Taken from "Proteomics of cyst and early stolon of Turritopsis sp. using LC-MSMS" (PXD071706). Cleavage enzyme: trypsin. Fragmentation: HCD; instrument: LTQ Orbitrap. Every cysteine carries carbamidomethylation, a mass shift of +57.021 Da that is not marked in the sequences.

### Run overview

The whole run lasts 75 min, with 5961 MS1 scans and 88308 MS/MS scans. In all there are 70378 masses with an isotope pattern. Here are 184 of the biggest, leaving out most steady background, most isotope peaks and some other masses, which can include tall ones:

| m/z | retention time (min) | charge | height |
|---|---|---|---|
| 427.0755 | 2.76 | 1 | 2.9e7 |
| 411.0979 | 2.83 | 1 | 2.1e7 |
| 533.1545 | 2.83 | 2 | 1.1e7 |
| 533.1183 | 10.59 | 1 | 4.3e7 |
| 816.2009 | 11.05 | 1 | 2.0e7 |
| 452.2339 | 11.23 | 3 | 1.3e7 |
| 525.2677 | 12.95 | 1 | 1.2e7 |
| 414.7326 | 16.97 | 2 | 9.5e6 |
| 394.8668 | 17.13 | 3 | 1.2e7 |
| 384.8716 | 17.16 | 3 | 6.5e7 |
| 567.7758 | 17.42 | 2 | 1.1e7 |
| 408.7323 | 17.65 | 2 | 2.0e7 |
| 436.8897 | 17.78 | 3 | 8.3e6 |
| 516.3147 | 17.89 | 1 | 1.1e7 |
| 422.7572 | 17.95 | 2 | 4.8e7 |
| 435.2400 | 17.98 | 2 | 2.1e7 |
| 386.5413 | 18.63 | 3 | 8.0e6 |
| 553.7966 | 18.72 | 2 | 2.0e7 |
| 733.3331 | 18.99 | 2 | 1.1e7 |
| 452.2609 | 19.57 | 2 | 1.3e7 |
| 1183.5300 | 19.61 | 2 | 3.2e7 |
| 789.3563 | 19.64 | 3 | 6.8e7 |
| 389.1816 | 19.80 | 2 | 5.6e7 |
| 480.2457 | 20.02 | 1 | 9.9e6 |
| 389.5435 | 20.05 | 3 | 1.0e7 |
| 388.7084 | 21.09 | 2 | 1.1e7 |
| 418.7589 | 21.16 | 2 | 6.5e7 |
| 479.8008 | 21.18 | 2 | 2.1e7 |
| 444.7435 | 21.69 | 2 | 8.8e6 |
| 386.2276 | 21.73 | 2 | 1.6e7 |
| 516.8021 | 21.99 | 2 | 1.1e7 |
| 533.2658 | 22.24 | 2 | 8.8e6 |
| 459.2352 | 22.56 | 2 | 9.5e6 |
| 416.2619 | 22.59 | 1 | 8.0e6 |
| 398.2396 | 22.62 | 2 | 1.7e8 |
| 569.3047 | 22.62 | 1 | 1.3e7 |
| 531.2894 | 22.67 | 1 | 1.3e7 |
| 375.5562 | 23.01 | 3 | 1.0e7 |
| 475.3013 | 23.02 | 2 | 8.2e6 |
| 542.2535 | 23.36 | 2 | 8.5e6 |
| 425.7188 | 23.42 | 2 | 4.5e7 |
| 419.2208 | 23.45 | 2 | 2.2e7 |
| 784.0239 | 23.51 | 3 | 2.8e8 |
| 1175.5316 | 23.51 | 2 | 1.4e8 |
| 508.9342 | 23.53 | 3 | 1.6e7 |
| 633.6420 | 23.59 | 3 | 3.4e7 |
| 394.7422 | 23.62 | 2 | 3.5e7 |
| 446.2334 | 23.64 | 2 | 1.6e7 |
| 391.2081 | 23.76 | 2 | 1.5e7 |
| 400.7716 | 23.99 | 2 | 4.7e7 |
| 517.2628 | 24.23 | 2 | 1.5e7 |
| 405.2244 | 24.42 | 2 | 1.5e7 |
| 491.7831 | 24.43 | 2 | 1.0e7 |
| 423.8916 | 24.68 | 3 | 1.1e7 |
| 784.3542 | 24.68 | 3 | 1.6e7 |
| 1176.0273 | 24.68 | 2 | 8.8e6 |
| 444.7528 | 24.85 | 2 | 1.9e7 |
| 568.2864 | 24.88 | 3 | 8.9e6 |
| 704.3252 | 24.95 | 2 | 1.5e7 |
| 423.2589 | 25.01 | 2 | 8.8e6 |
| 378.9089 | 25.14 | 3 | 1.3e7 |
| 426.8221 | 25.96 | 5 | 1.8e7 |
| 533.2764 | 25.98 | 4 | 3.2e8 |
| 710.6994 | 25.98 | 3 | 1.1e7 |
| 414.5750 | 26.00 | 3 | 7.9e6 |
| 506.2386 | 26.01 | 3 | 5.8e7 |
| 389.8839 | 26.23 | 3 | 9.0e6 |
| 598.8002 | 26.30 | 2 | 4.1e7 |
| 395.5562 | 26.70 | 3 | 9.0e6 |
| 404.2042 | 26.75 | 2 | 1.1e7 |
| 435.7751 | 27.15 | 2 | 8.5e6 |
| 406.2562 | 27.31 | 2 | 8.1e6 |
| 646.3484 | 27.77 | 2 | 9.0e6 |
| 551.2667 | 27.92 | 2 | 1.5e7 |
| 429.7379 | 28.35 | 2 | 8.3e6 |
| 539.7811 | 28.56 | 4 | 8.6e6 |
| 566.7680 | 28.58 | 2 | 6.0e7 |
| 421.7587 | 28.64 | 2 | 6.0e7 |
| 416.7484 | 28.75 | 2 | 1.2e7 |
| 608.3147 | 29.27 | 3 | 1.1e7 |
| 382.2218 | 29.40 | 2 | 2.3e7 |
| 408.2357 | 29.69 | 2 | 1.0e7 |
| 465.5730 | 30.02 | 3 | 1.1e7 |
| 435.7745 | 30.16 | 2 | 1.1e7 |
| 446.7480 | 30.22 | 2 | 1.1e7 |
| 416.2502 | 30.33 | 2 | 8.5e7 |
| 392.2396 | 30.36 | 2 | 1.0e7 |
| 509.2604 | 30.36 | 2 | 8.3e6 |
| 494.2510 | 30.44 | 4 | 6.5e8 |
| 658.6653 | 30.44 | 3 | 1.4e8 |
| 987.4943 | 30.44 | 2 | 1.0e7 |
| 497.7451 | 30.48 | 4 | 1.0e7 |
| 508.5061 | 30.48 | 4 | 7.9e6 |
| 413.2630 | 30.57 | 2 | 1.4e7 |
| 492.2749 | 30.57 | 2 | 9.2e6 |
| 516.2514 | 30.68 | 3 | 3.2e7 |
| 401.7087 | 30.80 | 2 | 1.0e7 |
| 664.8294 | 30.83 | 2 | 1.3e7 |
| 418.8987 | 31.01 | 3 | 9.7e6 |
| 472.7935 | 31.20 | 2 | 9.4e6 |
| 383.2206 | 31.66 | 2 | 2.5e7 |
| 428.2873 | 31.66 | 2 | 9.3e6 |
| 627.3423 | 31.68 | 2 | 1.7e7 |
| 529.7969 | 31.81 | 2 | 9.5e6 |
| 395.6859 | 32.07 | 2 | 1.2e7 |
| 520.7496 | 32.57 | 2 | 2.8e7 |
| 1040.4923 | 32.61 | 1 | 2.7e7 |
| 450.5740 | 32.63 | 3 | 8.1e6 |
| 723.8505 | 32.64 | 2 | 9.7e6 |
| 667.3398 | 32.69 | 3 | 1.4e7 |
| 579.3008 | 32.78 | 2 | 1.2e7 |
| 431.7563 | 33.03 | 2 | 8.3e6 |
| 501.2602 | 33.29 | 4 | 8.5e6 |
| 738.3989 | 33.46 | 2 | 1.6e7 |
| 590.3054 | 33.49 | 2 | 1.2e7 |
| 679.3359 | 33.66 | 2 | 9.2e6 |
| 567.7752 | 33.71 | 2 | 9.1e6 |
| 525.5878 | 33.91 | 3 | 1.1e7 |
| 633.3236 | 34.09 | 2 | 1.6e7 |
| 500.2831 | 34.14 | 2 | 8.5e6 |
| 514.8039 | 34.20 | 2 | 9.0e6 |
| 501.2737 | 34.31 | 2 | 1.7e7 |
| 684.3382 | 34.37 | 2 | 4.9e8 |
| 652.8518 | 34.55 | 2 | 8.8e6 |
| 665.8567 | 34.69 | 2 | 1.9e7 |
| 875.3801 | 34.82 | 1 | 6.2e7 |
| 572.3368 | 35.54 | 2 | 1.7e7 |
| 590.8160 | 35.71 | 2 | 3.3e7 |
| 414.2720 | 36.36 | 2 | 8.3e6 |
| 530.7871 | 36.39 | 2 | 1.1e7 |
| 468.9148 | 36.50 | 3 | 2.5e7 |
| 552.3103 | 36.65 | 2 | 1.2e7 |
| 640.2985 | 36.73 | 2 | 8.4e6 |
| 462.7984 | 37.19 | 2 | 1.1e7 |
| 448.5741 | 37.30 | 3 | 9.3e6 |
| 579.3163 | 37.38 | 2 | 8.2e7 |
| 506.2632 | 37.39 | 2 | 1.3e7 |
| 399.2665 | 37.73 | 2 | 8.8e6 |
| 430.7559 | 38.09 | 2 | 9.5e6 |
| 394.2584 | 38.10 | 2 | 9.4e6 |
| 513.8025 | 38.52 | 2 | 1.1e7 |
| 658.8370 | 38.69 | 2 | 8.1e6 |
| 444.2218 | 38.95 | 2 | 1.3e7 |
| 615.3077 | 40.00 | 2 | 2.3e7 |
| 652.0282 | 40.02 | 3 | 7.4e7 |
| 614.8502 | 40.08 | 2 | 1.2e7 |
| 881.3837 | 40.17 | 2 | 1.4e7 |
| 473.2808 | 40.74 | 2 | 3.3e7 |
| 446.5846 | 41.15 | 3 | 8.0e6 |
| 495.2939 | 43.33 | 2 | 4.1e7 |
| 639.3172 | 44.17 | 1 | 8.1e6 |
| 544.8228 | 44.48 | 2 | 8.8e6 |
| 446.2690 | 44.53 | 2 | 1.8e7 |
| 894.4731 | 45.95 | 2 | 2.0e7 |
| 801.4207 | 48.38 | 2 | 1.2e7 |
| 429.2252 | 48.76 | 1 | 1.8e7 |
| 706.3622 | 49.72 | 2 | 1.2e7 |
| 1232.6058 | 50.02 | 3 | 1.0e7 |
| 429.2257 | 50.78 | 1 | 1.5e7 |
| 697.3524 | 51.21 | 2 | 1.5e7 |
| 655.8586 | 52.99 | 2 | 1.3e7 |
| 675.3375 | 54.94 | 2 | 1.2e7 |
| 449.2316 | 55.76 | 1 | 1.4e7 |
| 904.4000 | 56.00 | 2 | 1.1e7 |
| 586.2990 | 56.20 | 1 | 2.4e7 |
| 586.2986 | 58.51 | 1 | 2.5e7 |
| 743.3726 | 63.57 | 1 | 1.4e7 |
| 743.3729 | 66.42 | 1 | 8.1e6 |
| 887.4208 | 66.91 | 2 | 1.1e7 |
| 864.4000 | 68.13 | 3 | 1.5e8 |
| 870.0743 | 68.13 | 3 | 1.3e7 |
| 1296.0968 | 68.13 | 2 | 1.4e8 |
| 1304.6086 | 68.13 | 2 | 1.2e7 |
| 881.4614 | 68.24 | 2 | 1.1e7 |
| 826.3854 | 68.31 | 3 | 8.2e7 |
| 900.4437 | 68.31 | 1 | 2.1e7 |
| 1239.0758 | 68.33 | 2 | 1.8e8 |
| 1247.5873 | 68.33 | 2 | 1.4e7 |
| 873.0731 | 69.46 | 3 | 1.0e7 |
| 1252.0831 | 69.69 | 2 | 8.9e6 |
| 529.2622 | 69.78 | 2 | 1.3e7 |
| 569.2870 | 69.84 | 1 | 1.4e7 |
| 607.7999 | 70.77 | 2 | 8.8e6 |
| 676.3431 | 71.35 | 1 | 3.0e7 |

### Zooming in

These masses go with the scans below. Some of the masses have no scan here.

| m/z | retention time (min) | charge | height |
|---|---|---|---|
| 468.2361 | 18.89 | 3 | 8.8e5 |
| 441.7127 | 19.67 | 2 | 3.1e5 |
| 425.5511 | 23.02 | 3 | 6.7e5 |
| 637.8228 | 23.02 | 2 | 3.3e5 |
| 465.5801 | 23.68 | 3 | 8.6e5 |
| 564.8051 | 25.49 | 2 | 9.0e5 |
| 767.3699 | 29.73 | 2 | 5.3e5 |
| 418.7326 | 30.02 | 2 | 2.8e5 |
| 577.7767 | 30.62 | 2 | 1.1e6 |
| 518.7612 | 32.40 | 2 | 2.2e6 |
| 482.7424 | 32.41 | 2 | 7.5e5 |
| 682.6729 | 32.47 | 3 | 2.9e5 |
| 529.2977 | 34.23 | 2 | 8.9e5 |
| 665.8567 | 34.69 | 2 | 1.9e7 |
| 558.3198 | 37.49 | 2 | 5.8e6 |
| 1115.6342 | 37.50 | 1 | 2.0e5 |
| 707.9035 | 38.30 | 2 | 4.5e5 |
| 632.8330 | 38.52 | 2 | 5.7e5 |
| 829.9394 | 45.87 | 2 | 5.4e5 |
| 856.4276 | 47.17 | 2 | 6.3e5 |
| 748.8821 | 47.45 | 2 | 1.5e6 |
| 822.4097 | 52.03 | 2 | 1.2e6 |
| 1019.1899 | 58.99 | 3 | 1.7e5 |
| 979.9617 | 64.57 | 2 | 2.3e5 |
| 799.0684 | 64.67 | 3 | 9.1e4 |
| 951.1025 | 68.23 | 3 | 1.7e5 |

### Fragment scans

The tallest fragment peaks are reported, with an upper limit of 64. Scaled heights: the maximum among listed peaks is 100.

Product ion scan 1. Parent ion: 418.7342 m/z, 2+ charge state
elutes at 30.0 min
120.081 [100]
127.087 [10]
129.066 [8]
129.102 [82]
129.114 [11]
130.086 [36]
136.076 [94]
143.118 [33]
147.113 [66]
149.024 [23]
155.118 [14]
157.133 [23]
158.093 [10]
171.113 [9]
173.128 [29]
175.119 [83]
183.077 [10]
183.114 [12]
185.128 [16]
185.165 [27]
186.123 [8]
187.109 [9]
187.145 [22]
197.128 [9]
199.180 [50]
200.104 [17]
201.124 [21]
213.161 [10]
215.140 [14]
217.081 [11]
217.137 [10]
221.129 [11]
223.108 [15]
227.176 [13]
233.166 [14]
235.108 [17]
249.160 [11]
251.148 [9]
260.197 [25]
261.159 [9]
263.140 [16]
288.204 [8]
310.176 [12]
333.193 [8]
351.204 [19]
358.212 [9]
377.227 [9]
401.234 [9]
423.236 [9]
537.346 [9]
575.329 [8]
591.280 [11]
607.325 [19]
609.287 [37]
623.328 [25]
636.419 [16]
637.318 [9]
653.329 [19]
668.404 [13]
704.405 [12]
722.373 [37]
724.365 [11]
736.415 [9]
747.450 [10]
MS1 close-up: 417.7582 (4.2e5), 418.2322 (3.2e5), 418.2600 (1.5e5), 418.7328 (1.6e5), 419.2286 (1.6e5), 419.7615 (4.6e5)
Top candidate: unidentified

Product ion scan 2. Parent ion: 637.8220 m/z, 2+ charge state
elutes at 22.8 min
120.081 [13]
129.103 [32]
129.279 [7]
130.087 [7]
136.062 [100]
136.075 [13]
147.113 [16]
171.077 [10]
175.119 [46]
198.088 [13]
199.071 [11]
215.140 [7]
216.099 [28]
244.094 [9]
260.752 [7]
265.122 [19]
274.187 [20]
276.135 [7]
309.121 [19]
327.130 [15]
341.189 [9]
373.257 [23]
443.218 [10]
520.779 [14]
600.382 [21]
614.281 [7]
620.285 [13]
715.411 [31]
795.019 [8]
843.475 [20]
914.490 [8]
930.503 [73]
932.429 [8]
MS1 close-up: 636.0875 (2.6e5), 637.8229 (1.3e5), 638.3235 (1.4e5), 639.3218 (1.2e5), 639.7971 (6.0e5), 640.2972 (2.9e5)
Top candidate: ESQSQDNIVVR
P(correct): 99%
Could also be: nothing close
Peaks accounted for: y1 (175.119) | y2 (274.187) | y3 (373.257) | y5 (600.382) | y6 (715.411) | y7 (843.475) | y8 (930.503) | y9-18^2+ (520.779) | b2-18 (199.071) | b3-18 (327.130) | internal SQ-18 (198.088) | internal SQ (216.099) | internal QD (244.094)

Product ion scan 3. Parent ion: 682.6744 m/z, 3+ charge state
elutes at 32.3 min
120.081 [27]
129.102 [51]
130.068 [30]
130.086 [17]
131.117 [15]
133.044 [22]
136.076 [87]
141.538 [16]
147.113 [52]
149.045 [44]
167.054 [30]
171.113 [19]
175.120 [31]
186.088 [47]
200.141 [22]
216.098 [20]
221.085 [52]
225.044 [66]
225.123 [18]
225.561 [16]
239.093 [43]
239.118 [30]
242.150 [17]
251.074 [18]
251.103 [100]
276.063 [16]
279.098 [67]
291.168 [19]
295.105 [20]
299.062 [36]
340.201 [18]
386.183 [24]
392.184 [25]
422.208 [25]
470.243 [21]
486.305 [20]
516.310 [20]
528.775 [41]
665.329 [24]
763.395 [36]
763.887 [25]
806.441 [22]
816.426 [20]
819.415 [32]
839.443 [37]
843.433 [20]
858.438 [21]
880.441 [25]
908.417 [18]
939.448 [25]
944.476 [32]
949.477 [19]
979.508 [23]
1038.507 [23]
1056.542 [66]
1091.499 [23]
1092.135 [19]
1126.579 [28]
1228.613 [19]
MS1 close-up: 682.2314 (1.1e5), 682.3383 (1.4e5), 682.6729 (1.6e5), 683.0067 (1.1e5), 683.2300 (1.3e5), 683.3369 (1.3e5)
Top candidate: DYLQGQIGNPTGEDAPNKK at M+1
P(correct): 85%
Could also be: nothing close
Peaks accounted for: y1 (147.113) | y4 (486.305) | y8 (858.438) | y10 (1056.542) | y10^2+ (528.775) | y15^2+ (763.395) | b2 (279.098) | b3 (392.184) | y1-18 (129.102) | y1-17 (130.086) | y10-18 (1038.507) | a2 (251.103) | internal PNK (340.201) | Y immonium (136.076)

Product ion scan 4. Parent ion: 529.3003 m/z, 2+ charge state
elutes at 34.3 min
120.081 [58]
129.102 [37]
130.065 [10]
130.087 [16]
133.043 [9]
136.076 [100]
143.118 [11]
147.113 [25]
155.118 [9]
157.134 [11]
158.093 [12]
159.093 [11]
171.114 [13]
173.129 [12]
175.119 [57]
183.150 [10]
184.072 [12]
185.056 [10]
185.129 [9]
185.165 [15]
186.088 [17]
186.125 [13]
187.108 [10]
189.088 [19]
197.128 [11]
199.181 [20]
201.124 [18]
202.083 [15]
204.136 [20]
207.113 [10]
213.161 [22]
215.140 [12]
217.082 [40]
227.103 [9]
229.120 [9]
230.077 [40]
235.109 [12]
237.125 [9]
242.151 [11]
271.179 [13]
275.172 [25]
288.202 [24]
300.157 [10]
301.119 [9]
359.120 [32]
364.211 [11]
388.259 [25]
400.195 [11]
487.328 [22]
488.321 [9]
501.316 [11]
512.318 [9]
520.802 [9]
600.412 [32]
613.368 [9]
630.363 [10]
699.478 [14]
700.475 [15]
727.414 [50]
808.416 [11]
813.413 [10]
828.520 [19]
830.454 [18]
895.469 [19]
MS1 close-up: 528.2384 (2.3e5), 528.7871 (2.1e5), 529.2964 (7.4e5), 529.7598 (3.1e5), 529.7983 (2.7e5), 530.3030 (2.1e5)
Top candidate: NDEVIVLAGK
P(correct): 99%
Could also be: nothing close
Peaks accounted for: y1 (147.113) | y2 (204.136) | y3 (275.172) | y4 (388.259) | y5 (487.328) | y6 (600.412) | y7 (699.478) | y8 (828.520) | b2 (230.077) | b3 (359.120) | y1-18 (129.102) | y1-17 (130.087) | y2-18 (186.125) | y2-17 (187.108) | a2 (202.083) | internal LAG (242.151)

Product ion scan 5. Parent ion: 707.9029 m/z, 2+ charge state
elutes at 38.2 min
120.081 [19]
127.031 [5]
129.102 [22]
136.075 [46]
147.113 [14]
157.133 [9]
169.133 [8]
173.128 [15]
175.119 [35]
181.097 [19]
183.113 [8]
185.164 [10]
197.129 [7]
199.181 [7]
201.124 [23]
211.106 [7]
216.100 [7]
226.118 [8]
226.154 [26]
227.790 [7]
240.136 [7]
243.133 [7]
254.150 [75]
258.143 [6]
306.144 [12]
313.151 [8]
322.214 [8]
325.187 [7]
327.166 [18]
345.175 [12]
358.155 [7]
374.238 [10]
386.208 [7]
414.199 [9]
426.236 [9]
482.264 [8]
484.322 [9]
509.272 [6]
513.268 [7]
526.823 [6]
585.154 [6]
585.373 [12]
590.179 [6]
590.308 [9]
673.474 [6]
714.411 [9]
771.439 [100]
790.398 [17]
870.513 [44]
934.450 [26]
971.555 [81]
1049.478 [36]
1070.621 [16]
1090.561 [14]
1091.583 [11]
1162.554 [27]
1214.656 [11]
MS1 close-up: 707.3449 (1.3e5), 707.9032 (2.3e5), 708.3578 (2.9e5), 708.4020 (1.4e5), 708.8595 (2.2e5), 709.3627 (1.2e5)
Top candidate: LSGSVTVGETPVLR
P(correct): 99%
Could also be: nothing close
Peaks accounted for: y1 (175.119) | y4 (484.322) | y5 (585.373) | y6 (714.411) | y7 (771.439) | y8 (870.513) | y9 (971.555) | y10 (1070.621) | y12 (1214.656) | b2 (201.124) | b3 (258.143) | b4 (345.175) | b2-18 (183.113) | b3-18 (240.136) | b4-18 (327.166) | b5-18 (426.236) | a2 (173.128) | internal PV-28 (169.133) | internal PV (197.129)

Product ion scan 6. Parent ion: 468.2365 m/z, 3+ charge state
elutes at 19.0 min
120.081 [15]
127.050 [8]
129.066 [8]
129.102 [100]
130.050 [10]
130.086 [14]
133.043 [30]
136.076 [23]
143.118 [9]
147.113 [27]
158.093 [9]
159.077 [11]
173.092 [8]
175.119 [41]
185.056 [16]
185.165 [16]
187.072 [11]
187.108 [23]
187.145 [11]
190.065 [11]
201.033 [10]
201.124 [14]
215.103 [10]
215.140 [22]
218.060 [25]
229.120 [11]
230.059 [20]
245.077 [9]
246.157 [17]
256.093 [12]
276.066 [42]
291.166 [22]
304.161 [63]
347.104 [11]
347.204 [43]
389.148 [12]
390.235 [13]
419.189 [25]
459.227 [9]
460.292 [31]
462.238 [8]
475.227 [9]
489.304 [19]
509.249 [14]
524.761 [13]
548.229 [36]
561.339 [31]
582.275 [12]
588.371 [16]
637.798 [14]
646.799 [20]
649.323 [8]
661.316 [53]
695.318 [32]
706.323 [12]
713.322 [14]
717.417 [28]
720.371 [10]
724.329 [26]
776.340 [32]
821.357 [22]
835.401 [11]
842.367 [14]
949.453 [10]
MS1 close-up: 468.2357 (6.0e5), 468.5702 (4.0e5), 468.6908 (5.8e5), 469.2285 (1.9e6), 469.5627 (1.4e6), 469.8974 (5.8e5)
Top candidate: EGRPSEGETLTAR
P(correct): 99%
Could also be: nothing close
Peaks accounted for: y1 (175.119) | y2 (246.157) | y3 (347.204) | y4 (460.292) | y5 (561.339) | b2 (187.072) | b7 (713.322) | b8 (842.367) | y1-17 (158.093) | b5-18 (509.249) | b7-18 (695.318) | a2 (159.077) | precursor-18^3+ (462.238)
Apparently also in the isolation window: GCEVVVSGK (2+, m/z 467.74): y1 (147.113) | b2 (218.060) | y3 (291.166) | b3 (347.104) | y4 (390.235) | y5 (489.304) | y6 (588.371) | y7 (717.417)

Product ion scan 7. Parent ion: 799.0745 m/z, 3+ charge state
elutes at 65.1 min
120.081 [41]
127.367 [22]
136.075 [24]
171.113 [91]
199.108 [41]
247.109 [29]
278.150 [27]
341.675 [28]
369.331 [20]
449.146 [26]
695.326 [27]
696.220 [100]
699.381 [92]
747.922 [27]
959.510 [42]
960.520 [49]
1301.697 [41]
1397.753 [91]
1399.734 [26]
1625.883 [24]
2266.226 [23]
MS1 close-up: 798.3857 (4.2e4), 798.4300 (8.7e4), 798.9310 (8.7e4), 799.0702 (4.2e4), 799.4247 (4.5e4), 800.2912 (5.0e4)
Top candidate: IGALCSKAEFKDN(+0.98)QDNVLIMK
P(correct): 40%
Could also be: IGALCSKAEFKDNQDN(+0.98)VLIMK (prob. 5%); IGALCSKAEFKDNQDNVLIMK at M+1 (prob. 5%)
Fragments explained for the first candidate: y2 (278.150) | y8 (960.520) | b2 (171.113) | F immonium (120.081)

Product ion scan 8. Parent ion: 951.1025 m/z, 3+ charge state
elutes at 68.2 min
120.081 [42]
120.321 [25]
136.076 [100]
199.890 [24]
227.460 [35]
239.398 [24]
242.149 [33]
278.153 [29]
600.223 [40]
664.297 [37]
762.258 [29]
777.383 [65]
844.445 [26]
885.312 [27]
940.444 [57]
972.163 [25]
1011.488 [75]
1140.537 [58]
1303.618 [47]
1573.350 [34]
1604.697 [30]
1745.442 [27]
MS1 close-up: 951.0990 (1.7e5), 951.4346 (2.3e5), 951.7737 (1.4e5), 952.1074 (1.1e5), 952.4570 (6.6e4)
Top candidate: EDSTNAILQYIDANYEAYLQEEMK
P(correct): 90%
Could also be: nothing close
Peaks accounted for: y2 (278.153) | y5 (664.297) | y6 (777.383) | y7 (940.444) | y8 (1011.488) | y9 (1140.537) | b6-18 (600.223) | internal LQ (242.149) | Y immonium (136.076)

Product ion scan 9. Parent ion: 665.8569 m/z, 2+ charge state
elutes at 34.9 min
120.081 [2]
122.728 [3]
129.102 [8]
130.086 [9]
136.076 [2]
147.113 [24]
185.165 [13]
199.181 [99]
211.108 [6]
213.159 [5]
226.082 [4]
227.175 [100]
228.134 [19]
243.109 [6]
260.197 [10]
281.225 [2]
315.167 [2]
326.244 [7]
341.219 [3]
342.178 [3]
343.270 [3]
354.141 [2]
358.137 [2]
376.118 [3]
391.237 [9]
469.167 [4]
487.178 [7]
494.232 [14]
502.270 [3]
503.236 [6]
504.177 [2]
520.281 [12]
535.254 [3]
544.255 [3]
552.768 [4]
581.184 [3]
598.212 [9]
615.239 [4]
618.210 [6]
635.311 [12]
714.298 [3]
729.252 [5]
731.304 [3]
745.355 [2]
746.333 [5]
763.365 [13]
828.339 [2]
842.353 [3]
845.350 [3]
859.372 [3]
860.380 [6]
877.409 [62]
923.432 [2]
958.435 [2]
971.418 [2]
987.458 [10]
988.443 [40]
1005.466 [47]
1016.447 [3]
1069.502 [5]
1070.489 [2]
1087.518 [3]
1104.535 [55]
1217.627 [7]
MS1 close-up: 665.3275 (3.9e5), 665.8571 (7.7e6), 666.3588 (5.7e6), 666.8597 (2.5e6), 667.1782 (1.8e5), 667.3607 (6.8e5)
Top candidate: LLVQNQDEMIK
P(correct): 99%
Could also be: nothing close
Peaks accounted for: y1 (147.113) | y2 (260.197) | y3 (391.237) | y4 (520.281) | y5 (635.311) | y6 (763.365) | y7 (877.409) | y8 (1005.466) | y8^2+ (503.236) | y9 (1104.535) | y9^2+ (552.768) | y10 (1217.627) | b2 (227.175) | b3 (326.244) | y1-18 (129.102) | y1-17 (130.086) | y4-18 (502.270) | y6-18 (745.355) | y6-17 (746.333) | y7-17 (860.380) | y8-18 (987.458) | y8-17 (988.443) | y8-18^2+ (494.232) | y9-17 (1087.518) | y9-17^2+ (544.255) | a2 (199.181) | internal LV-28 (185.165) | internal LV (213.159) | internal VQ (228.134) | internal QN (243.109) | internal LVQ (341.219) | internal VQN (342.178) | internal NQD (358.137) | internal DEM (376.118) | internal NQDE (487.178) | internal QDEM (504.177)

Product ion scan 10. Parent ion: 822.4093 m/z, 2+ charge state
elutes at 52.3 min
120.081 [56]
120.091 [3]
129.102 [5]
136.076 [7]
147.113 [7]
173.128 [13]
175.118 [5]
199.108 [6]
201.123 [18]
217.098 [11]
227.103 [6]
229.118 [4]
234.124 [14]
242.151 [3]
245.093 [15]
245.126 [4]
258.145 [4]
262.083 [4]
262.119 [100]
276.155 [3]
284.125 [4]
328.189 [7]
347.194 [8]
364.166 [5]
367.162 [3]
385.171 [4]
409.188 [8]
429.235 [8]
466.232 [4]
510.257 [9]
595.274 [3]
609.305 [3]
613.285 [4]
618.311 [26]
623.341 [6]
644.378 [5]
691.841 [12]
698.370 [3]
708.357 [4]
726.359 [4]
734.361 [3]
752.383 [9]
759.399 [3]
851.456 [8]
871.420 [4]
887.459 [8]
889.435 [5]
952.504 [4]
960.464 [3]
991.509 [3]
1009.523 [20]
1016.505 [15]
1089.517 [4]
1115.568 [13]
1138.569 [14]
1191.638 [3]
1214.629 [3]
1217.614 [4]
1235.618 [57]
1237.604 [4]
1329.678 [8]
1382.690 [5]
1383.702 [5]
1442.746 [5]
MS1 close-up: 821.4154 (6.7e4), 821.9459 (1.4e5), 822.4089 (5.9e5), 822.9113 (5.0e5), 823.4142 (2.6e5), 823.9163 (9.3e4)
Top candidate: none found

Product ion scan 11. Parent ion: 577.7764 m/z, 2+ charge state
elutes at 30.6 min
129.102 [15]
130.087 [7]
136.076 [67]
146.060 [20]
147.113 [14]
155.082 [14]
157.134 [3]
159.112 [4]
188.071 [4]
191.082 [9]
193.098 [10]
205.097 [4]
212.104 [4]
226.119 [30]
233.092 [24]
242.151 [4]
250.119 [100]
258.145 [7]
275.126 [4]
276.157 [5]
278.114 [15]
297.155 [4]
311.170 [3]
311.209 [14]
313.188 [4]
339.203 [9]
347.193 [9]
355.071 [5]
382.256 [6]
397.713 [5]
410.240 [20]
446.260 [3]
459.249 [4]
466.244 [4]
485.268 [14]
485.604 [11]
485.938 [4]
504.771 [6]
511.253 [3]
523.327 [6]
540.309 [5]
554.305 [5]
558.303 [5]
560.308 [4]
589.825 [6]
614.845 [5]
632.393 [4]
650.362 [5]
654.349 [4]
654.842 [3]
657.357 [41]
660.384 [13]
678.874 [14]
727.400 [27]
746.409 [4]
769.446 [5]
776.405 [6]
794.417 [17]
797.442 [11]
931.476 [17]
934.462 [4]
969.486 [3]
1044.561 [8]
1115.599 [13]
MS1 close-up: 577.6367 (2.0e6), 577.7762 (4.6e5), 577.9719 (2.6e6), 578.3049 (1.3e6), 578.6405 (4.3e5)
Top candidate: GYGMTAELANK
P(correct): 90%
Could also be: nothing close
Peaks accounted for: y1 (147.113) | y7 (746.409) | y9 (934.462) | b3 (278.114) | y1-18 (129.102) | y1-17 (130.087) | a2 (193.098) | a3 (250.119) | Y immonium (136.076)

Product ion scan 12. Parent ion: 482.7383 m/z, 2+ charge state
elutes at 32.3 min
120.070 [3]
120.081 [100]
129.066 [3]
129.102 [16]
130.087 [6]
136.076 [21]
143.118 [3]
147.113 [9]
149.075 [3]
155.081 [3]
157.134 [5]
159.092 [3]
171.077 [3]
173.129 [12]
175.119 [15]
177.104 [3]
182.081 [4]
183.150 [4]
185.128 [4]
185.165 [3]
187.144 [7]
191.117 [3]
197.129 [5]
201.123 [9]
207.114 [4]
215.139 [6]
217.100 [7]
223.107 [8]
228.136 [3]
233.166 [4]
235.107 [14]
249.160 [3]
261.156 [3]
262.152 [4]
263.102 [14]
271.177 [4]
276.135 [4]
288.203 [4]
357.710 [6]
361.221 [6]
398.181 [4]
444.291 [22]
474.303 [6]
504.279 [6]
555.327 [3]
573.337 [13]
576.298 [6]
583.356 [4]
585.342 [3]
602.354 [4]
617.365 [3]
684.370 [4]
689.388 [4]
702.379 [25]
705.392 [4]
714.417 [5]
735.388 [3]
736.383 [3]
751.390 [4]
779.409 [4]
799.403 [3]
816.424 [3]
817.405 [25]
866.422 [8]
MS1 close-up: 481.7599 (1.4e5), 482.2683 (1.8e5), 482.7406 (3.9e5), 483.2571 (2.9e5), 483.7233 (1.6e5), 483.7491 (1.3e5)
Top candidate: FDEEGVLR
P(correct): 99%
Could also be: nothing close
Peaks accounted for: y1 (175.119) | y2 (288.203) | y4 (444.291) | y5 (573.337) | y6 (702.379) | y7 (817.405) | b2 (263.102) | y2-17 (271.177) | y5-18 (555.327) | y6-18 (684.370) | a2 (235.107) | F immonium (120.081)

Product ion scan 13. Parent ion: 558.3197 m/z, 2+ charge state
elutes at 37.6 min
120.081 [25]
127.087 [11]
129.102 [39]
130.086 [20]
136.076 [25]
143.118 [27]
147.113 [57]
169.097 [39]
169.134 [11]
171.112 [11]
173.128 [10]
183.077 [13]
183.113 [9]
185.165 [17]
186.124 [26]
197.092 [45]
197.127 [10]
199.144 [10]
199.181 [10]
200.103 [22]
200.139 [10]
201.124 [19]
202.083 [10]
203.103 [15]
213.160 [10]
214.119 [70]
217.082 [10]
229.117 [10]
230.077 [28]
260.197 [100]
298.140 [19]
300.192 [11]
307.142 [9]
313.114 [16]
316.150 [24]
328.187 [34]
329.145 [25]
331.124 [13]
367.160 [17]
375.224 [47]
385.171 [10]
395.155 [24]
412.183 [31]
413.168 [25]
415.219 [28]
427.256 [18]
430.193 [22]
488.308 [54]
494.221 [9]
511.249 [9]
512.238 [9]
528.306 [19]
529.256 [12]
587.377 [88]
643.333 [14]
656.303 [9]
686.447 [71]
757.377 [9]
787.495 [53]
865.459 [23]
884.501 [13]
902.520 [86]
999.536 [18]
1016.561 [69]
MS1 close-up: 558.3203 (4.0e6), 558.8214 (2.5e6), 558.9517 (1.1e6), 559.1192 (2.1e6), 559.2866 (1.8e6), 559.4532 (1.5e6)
Top candidate: VNDTVIVDIK
P(correct): 98%
Could also be: nothing close
Peaks accounted for: y1 (147.113) | y2 (260.197) | y3 (375.224) | y5 (587.377) | y6 (686.447) | y7 (787.495) | y8 (902.520) | y9 (1016.561) | b2 (214.119) | b3 (329.145) | b4 (430.193) | b5 (529.256) | y1-18 (129.102) | y1-17 (130.086) | y8-18 (884.501) | y9-17 (999.536) | b2-17 (197.092) | b4-18 (412.183) | b4-17 (413.168) | b5-18 (511.249) | b5-17 (512.238) | a2 (186.124) | internal TV-28 (173.128) | internal TV-18 (183.113) | internal VI-28 (185.165) | internal TV (201.124) | internal ND-28 (202.083) | internal VI (213.160) | internal DT (217.082) | internal DI (229.117) | internal ND (230.077) | internal DTV-18 (298.140) | internal NDT-18 (313.114) | internal DTV (316.150) | internal IVD (328.187) | internal NDT (331.124) | internal VIVD (427.256)

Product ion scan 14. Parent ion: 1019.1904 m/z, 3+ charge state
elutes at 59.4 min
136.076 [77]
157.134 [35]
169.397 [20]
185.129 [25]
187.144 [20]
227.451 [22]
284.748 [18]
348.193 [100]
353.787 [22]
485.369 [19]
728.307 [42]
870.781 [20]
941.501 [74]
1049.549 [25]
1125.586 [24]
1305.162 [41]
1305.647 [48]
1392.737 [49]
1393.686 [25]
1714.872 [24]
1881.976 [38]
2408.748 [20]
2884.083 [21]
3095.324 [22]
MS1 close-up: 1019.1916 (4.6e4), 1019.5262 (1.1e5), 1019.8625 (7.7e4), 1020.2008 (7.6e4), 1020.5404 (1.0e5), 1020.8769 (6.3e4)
Top candidate: AIYVPADDLTDPAPATTFAHLDANTVLSR
P(correct): 60%
Could also be: nothing close
Peaks accounted for: y10 (1125.586) | y18 (1881.976) | y18^2+ (941.501) | y20^2+ (1049.549) | y25^2+ (1305.162) | b2 (185.129) | b3 (348.193) | a2 (157.134) | Y immonium (136.076)

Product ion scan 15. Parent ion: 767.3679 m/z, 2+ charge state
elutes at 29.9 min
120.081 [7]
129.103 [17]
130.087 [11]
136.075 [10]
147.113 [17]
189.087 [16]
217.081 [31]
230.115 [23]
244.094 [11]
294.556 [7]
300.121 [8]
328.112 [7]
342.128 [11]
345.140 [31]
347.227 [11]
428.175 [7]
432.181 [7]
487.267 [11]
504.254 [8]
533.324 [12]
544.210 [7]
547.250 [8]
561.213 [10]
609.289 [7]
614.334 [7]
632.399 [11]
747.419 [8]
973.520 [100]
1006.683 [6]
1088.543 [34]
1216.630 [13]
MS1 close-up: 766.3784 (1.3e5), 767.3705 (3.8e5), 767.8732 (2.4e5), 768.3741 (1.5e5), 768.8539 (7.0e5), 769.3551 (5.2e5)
Top candidate: SETQDPEDVSVTVK
P(correct): 99%
Could also be: nothing close
Peaks accounted for: y1 (147.113) | y3 (347.227) | y5 (533.324) | y6 (632.399) | y7 (747.419) | y9 (973.520) | y9^2+ (487.267) | y10 (1088.543) | b2 (217.081) | b5 (561.213) | y1-18 (129.103) | y1-17 (130.087) | b3-18 (300.121) | b4-18 (428.175) | a2 (189.087) | internal TQ (230.115) | internal QD (244.094) | internal DPE (342.128) | internal TQD (345.140)

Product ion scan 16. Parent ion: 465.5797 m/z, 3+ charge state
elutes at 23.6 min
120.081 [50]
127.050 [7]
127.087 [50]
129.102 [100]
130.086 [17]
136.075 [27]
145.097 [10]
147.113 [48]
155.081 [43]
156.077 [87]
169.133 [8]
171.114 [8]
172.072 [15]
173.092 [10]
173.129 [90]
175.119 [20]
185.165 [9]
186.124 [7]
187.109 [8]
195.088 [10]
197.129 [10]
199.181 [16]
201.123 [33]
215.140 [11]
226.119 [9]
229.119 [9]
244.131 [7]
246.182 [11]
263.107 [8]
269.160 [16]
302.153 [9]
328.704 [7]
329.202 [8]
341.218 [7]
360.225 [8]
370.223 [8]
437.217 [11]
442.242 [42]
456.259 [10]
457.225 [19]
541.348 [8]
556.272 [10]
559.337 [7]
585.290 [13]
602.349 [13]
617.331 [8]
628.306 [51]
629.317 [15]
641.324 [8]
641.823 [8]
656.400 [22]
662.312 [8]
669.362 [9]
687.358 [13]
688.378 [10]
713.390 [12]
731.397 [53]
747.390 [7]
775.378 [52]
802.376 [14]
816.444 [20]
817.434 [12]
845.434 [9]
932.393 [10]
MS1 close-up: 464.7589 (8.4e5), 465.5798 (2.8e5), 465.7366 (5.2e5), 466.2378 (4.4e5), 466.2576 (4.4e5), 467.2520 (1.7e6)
Top candidate: no confident match

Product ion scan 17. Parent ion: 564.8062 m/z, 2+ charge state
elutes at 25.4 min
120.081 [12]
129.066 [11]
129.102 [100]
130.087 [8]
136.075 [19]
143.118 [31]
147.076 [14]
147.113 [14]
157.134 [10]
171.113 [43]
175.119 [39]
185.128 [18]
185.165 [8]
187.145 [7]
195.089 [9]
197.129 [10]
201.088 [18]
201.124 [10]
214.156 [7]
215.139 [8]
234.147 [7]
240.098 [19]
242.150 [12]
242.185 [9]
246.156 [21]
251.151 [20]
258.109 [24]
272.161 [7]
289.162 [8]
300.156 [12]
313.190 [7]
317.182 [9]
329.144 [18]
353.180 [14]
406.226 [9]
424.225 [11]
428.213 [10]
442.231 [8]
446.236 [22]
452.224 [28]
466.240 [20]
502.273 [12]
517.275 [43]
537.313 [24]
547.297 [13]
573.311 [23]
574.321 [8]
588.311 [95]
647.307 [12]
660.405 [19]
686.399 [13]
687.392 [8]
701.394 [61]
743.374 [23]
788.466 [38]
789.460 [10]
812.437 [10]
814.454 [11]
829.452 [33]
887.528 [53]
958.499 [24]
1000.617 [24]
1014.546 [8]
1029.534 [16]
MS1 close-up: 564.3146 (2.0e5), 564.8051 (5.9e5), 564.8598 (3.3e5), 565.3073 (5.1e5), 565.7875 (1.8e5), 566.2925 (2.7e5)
Top candidate: VAEQLAAAEAR
P(correct): 99%
Could also be: nothing close
Peaks accounted for: y1 (175.119) | y2 (246.156) | y4 (446.236) | y5 (517.275) | y6 (588.311) | y7 (701.394) | y8 (829.452) | y9 (958.499) | y10 (1029.534) | b2 (171.113) | b3 (300.156) | b4 (428.213) | y8-18^2+ (406.226) | a2 (143.118) | a3 (272.161) | internal QLA (313.190) | internal AEQ (329.144) | internal AEQL (442.231)

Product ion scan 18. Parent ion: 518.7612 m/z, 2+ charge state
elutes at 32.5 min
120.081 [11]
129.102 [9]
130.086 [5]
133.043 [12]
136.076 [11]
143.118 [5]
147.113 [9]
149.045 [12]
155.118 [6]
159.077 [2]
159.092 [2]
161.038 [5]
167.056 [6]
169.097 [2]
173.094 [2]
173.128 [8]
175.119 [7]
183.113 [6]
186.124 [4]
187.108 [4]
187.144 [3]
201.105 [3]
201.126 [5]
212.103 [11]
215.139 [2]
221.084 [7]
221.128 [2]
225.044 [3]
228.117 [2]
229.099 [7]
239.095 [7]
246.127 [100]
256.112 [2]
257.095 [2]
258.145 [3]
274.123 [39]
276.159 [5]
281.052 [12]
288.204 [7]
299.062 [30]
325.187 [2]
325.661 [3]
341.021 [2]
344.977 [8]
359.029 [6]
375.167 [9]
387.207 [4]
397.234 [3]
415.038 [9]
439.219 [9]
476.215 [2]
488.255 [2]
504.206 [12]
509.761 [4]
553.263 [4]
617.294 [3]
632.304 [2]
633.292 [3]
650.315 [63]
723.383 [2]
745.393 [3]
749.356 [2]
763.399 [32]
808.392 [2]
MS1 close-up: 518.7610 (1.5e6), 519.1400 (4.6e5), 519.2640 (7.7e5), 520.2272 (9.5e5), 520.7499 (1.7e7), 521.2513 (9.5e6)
Top candidate: CIIPNYEK
P(correct): 99%
Could also be: nothing close
Peaks accounted for: y1 (147.113) | y2 (276.159) | y3 (439.219) | y4 (553.263) | y5 (650.315) | y5^2+ (325.661) | y6 (763.399) | b2 (274.123) | b3 (387.207) | y1-18 (129.102) | y1-17 (130.086) | y2-18 (258.145) | y5-18 (632.304) | y5-17 (633.292) | y6-18 (745.393) | b2-18 (256.112) | a1 (133.043) | a2 (246.127) | internal PN (212.103) | internal IPN (325.187) | internal PNY (375.167) | internal IPNY (488.255) | internal PNYE (504.206) | Y immonium (136.076)

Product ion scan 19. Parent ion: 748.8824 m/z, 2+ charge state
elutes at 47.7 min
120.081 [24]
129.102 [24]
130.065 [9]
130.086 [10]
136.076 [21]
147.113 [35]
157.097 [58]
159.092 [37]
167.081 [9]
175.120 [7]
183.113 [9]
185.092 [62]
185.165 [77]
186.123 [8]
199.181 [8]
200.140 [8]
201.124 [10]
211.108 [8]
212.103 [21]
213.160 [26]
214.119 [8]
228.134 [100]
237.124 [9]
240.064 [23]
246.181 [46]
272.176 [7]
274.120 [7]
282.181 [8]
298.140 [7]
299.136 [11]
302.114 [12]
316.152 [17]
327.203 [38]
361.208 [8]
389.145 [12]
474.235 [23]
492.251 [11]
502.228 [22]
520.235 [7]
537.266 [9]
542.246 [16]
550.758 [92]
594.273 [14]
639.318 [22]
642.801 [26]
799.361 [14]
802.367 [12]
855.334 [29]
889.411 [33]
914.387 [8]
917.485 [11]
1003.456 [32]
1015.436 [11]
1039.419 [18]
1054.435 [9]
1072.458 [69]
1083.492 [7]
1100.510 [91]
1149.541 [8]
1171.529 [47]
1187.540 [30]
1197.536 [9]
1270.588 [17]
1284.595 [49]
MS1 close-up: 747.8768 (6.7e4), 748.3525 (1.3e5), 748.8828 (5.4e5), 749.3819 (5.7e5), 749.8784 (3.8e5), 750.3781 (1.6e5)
Top candidate: LVPSPNSYFMDVK
P(correct): 99%
Could also be: nothing close
Peaks accounted for: y1 (147.113) | y2 (246.181) | y3 (361.208) | y4 (492.251) | y5 (639.318) | y7 (889.411) | y8 (1003.456) | y8^2+ (502.228) | y9 (1100.510) | y9^2+ (550.758) | y10 (1187.540) | y10^2+ (594.273) | y11 (1284.595) | y11^2+ (642.801) | b2 (213.160) | y1-18 (129.102) | y1-17 (130.086) | y4-18 (474.235) | y9-17 (1083.492) | y9-17^2+ (542.246) | a2 (185.165) | internal PS-28 (157.097) | internal PS-18 (167.081) | internal PS (185.092) | internal PN (212.103) | internal SPN (299.136) | F immonium (120.081) | Y immonium (136.076)

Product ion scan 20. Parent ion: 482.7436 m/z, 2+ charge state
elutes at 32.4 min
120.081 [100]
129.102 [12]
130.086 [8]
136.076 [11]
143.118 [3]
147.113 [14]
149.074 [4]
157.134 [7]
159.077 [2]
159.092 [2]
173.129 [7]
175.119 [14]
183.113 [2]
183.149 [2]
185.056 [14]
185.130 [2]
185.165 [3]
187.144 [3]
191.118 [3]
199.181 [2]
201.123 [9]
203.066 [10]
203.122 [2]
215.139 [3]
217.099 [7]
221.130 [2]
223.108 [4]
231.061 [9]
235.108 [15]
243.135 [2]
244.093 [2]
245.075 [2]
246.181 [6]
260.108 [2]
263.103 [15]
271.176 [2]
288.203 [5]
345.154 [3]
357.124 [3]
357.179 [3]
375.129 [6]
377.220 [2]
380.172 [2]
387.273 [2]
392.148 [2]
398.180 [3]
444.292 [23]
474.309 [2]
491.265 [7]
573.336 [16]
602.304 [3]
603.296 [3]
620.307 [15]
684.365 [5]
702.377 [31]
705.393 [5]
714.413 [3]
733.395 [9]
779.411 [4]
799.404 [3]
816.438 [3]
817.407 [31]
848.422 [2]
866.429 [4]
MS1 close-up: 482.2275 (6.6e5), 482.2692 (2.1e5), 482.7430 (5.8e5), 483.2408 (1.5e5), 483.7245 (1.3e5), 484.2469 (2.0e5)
Same precursor as scan 12 and at about the same time. The peaks in common include that scan's b2, y1, y2, y4, y5, y6 and y7.
Top candidate: FDEEGVLR
P(correct): 99%
Could also be: nothing close
Peaks accounted for: y1 (175.119) | y2 (288.203) | y3 (387.273) | y4 (444.292) | y5 (573.336) | y6 (702.377) | y7 (817.407) | b2 (263.103) | b3 (392.148) | y2-17 (271.176) | y6-18 (684.365) | y7-18 (799.404) | a2 (235.108) | internal DE (245.075) | F immonium (120.081)

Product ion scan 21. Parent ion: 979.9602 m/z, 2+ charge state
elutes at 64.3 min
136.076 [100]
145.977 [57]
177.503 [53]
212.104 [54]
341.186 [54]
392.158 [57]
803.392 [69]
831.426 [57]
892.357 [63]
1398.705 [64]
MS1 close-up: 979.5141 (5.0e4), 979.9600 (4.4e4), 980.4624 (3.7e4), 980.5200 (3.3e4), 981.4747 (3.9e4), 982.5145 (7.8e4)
Top candidate: none found

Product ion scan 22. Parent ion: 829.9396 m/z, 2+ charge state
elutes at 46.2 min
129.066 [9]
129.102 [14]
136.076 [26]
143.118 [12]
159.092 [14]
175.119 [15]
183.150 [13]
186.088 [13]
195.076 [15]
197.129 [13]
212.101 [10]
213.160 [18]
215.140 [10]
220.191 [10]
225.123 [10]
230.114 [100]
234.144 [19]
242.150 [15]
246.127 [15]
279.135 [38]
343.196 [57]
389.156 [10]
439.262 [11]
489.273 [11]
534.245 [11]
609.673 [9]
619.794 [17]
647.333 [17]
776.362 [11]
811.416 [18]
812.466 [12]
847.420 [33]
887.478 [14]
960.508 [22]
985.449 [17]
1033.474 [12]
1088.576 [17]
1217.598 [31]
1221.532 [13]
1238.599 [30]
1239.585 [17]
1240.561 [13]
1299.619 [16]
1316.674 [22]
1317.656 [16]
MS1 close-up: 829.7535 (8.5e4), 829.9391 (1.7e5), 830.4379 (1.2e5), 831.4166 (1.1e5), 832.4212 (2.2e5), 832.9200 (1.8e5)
Top candidate: TQLVEQIAENADISK
P(correct): 99%
Could also be: nothing close
Peaks accounted for: y2 (234.144) | y6 (647.333) | y8 (847.420) | y9 (960.508) | y10 (1088.576) | y11 (1217.598) | y12 (1316.674) | b2 (230.114) | b3 (343.196) | b7 (812.466) | y1-18 (129.102) | y12-17 (1299.619) | b2-18 (212.101) | internal NA (186.088) | internal LV (213.160) | internal QL (242.150)

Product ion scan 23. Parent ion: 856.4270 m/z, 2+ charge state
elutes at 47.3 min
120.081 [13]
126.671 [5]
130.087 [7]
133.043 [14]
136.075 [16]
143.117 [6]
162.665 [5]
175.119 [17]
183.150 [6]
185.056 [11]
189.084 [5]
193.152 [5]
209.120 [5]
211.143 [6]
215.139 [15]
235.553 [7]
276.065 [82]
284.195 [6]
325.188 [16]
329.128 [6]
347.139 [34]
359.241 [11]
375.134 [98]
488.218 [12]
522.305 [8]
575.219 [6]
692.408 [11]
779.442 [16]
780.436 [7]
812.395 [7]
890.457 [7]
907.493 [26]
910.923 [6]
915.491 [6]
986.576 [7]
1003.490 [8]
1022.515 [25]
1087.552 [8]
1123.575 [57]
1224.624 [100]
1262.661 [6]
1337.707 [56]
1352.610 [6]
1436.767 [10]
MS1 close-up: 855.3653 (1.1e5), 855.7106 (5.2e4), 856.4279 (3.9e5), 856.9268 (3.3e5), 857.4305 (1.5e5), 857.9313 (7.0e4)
Top candidate: CDVLTTDQSGLYALR
P(correct): 99%
Could also be: nothing close
Peaks accounted for: y1 (175.119) | y3 (359.241) | y4 (522.305) | y6 (692.408) | y7 (779.442) | y8 (907.493) | y10 (1123.575) | y11 (1224.624) | y12 (1337.707) | y13 (1436.767) | b2 (276.065) | b3 (375.134) | b4 (488.218) | a1 (133.043) | a3 (347.139) | internal LT (215.139) | Y immonium (136.075)

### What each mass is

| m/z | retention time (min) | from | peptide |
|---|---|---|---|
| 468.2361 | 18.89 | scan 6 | EGRPSEGETLTAR |
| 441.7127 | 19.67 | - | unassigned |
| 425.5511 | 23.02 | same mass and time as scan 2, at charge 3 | ESQSQDNIVVR |
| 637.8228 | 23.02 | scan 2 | ESQSQDNIVVR |
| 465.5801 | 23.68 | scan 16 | unassigned |
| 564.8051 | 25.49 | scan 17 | VAEQLAAAEAR |
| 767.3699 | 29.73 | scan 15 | SETQDPEDVSVTVK |
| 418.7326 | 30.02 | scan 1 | unassigned |
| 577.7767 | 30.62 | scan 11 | GYGMTAELANK |
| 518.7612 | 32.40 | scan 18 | CIIPNYEK |
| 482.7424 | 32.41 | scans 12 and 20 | FDEEGVLR |
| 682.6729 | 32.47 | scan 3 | DYLQGQIGNPTGEDAPNKK at M+1 |
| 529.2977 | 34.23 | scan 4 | NDEVIVLAGK |
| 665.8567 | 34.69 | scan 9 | LLVQNQDEMIK |
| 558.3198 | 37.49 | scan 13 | VNDTVIVDIK |
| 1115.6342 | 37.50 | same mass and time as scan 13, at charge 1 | VNDTVIVDIK |
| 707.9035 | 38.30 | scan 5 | LSGSVTVGETPVLR |
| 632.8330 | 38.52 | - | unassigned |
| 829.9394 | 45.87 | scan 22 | TQLVEQIAENADISK |
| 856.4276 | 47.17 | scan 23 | CDVLTTDQSGLYALR |
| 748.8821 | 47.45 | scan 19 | LVPSPNSYFMDVK |
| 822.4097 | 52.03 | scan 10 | unassigned |
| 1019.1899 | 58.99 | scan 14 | AIYVPADDLTDPAPATTFAHLDANTVLSR (uncertain) |
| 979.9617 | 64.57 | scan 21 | unassigned |
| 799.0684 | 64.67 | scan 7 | IGALCSKAEFKDN(+0.98)QDNVLIMK (only a guess) |
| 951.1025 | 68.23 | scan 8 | EDSTNAILQYIDANYEAYLQEEMK |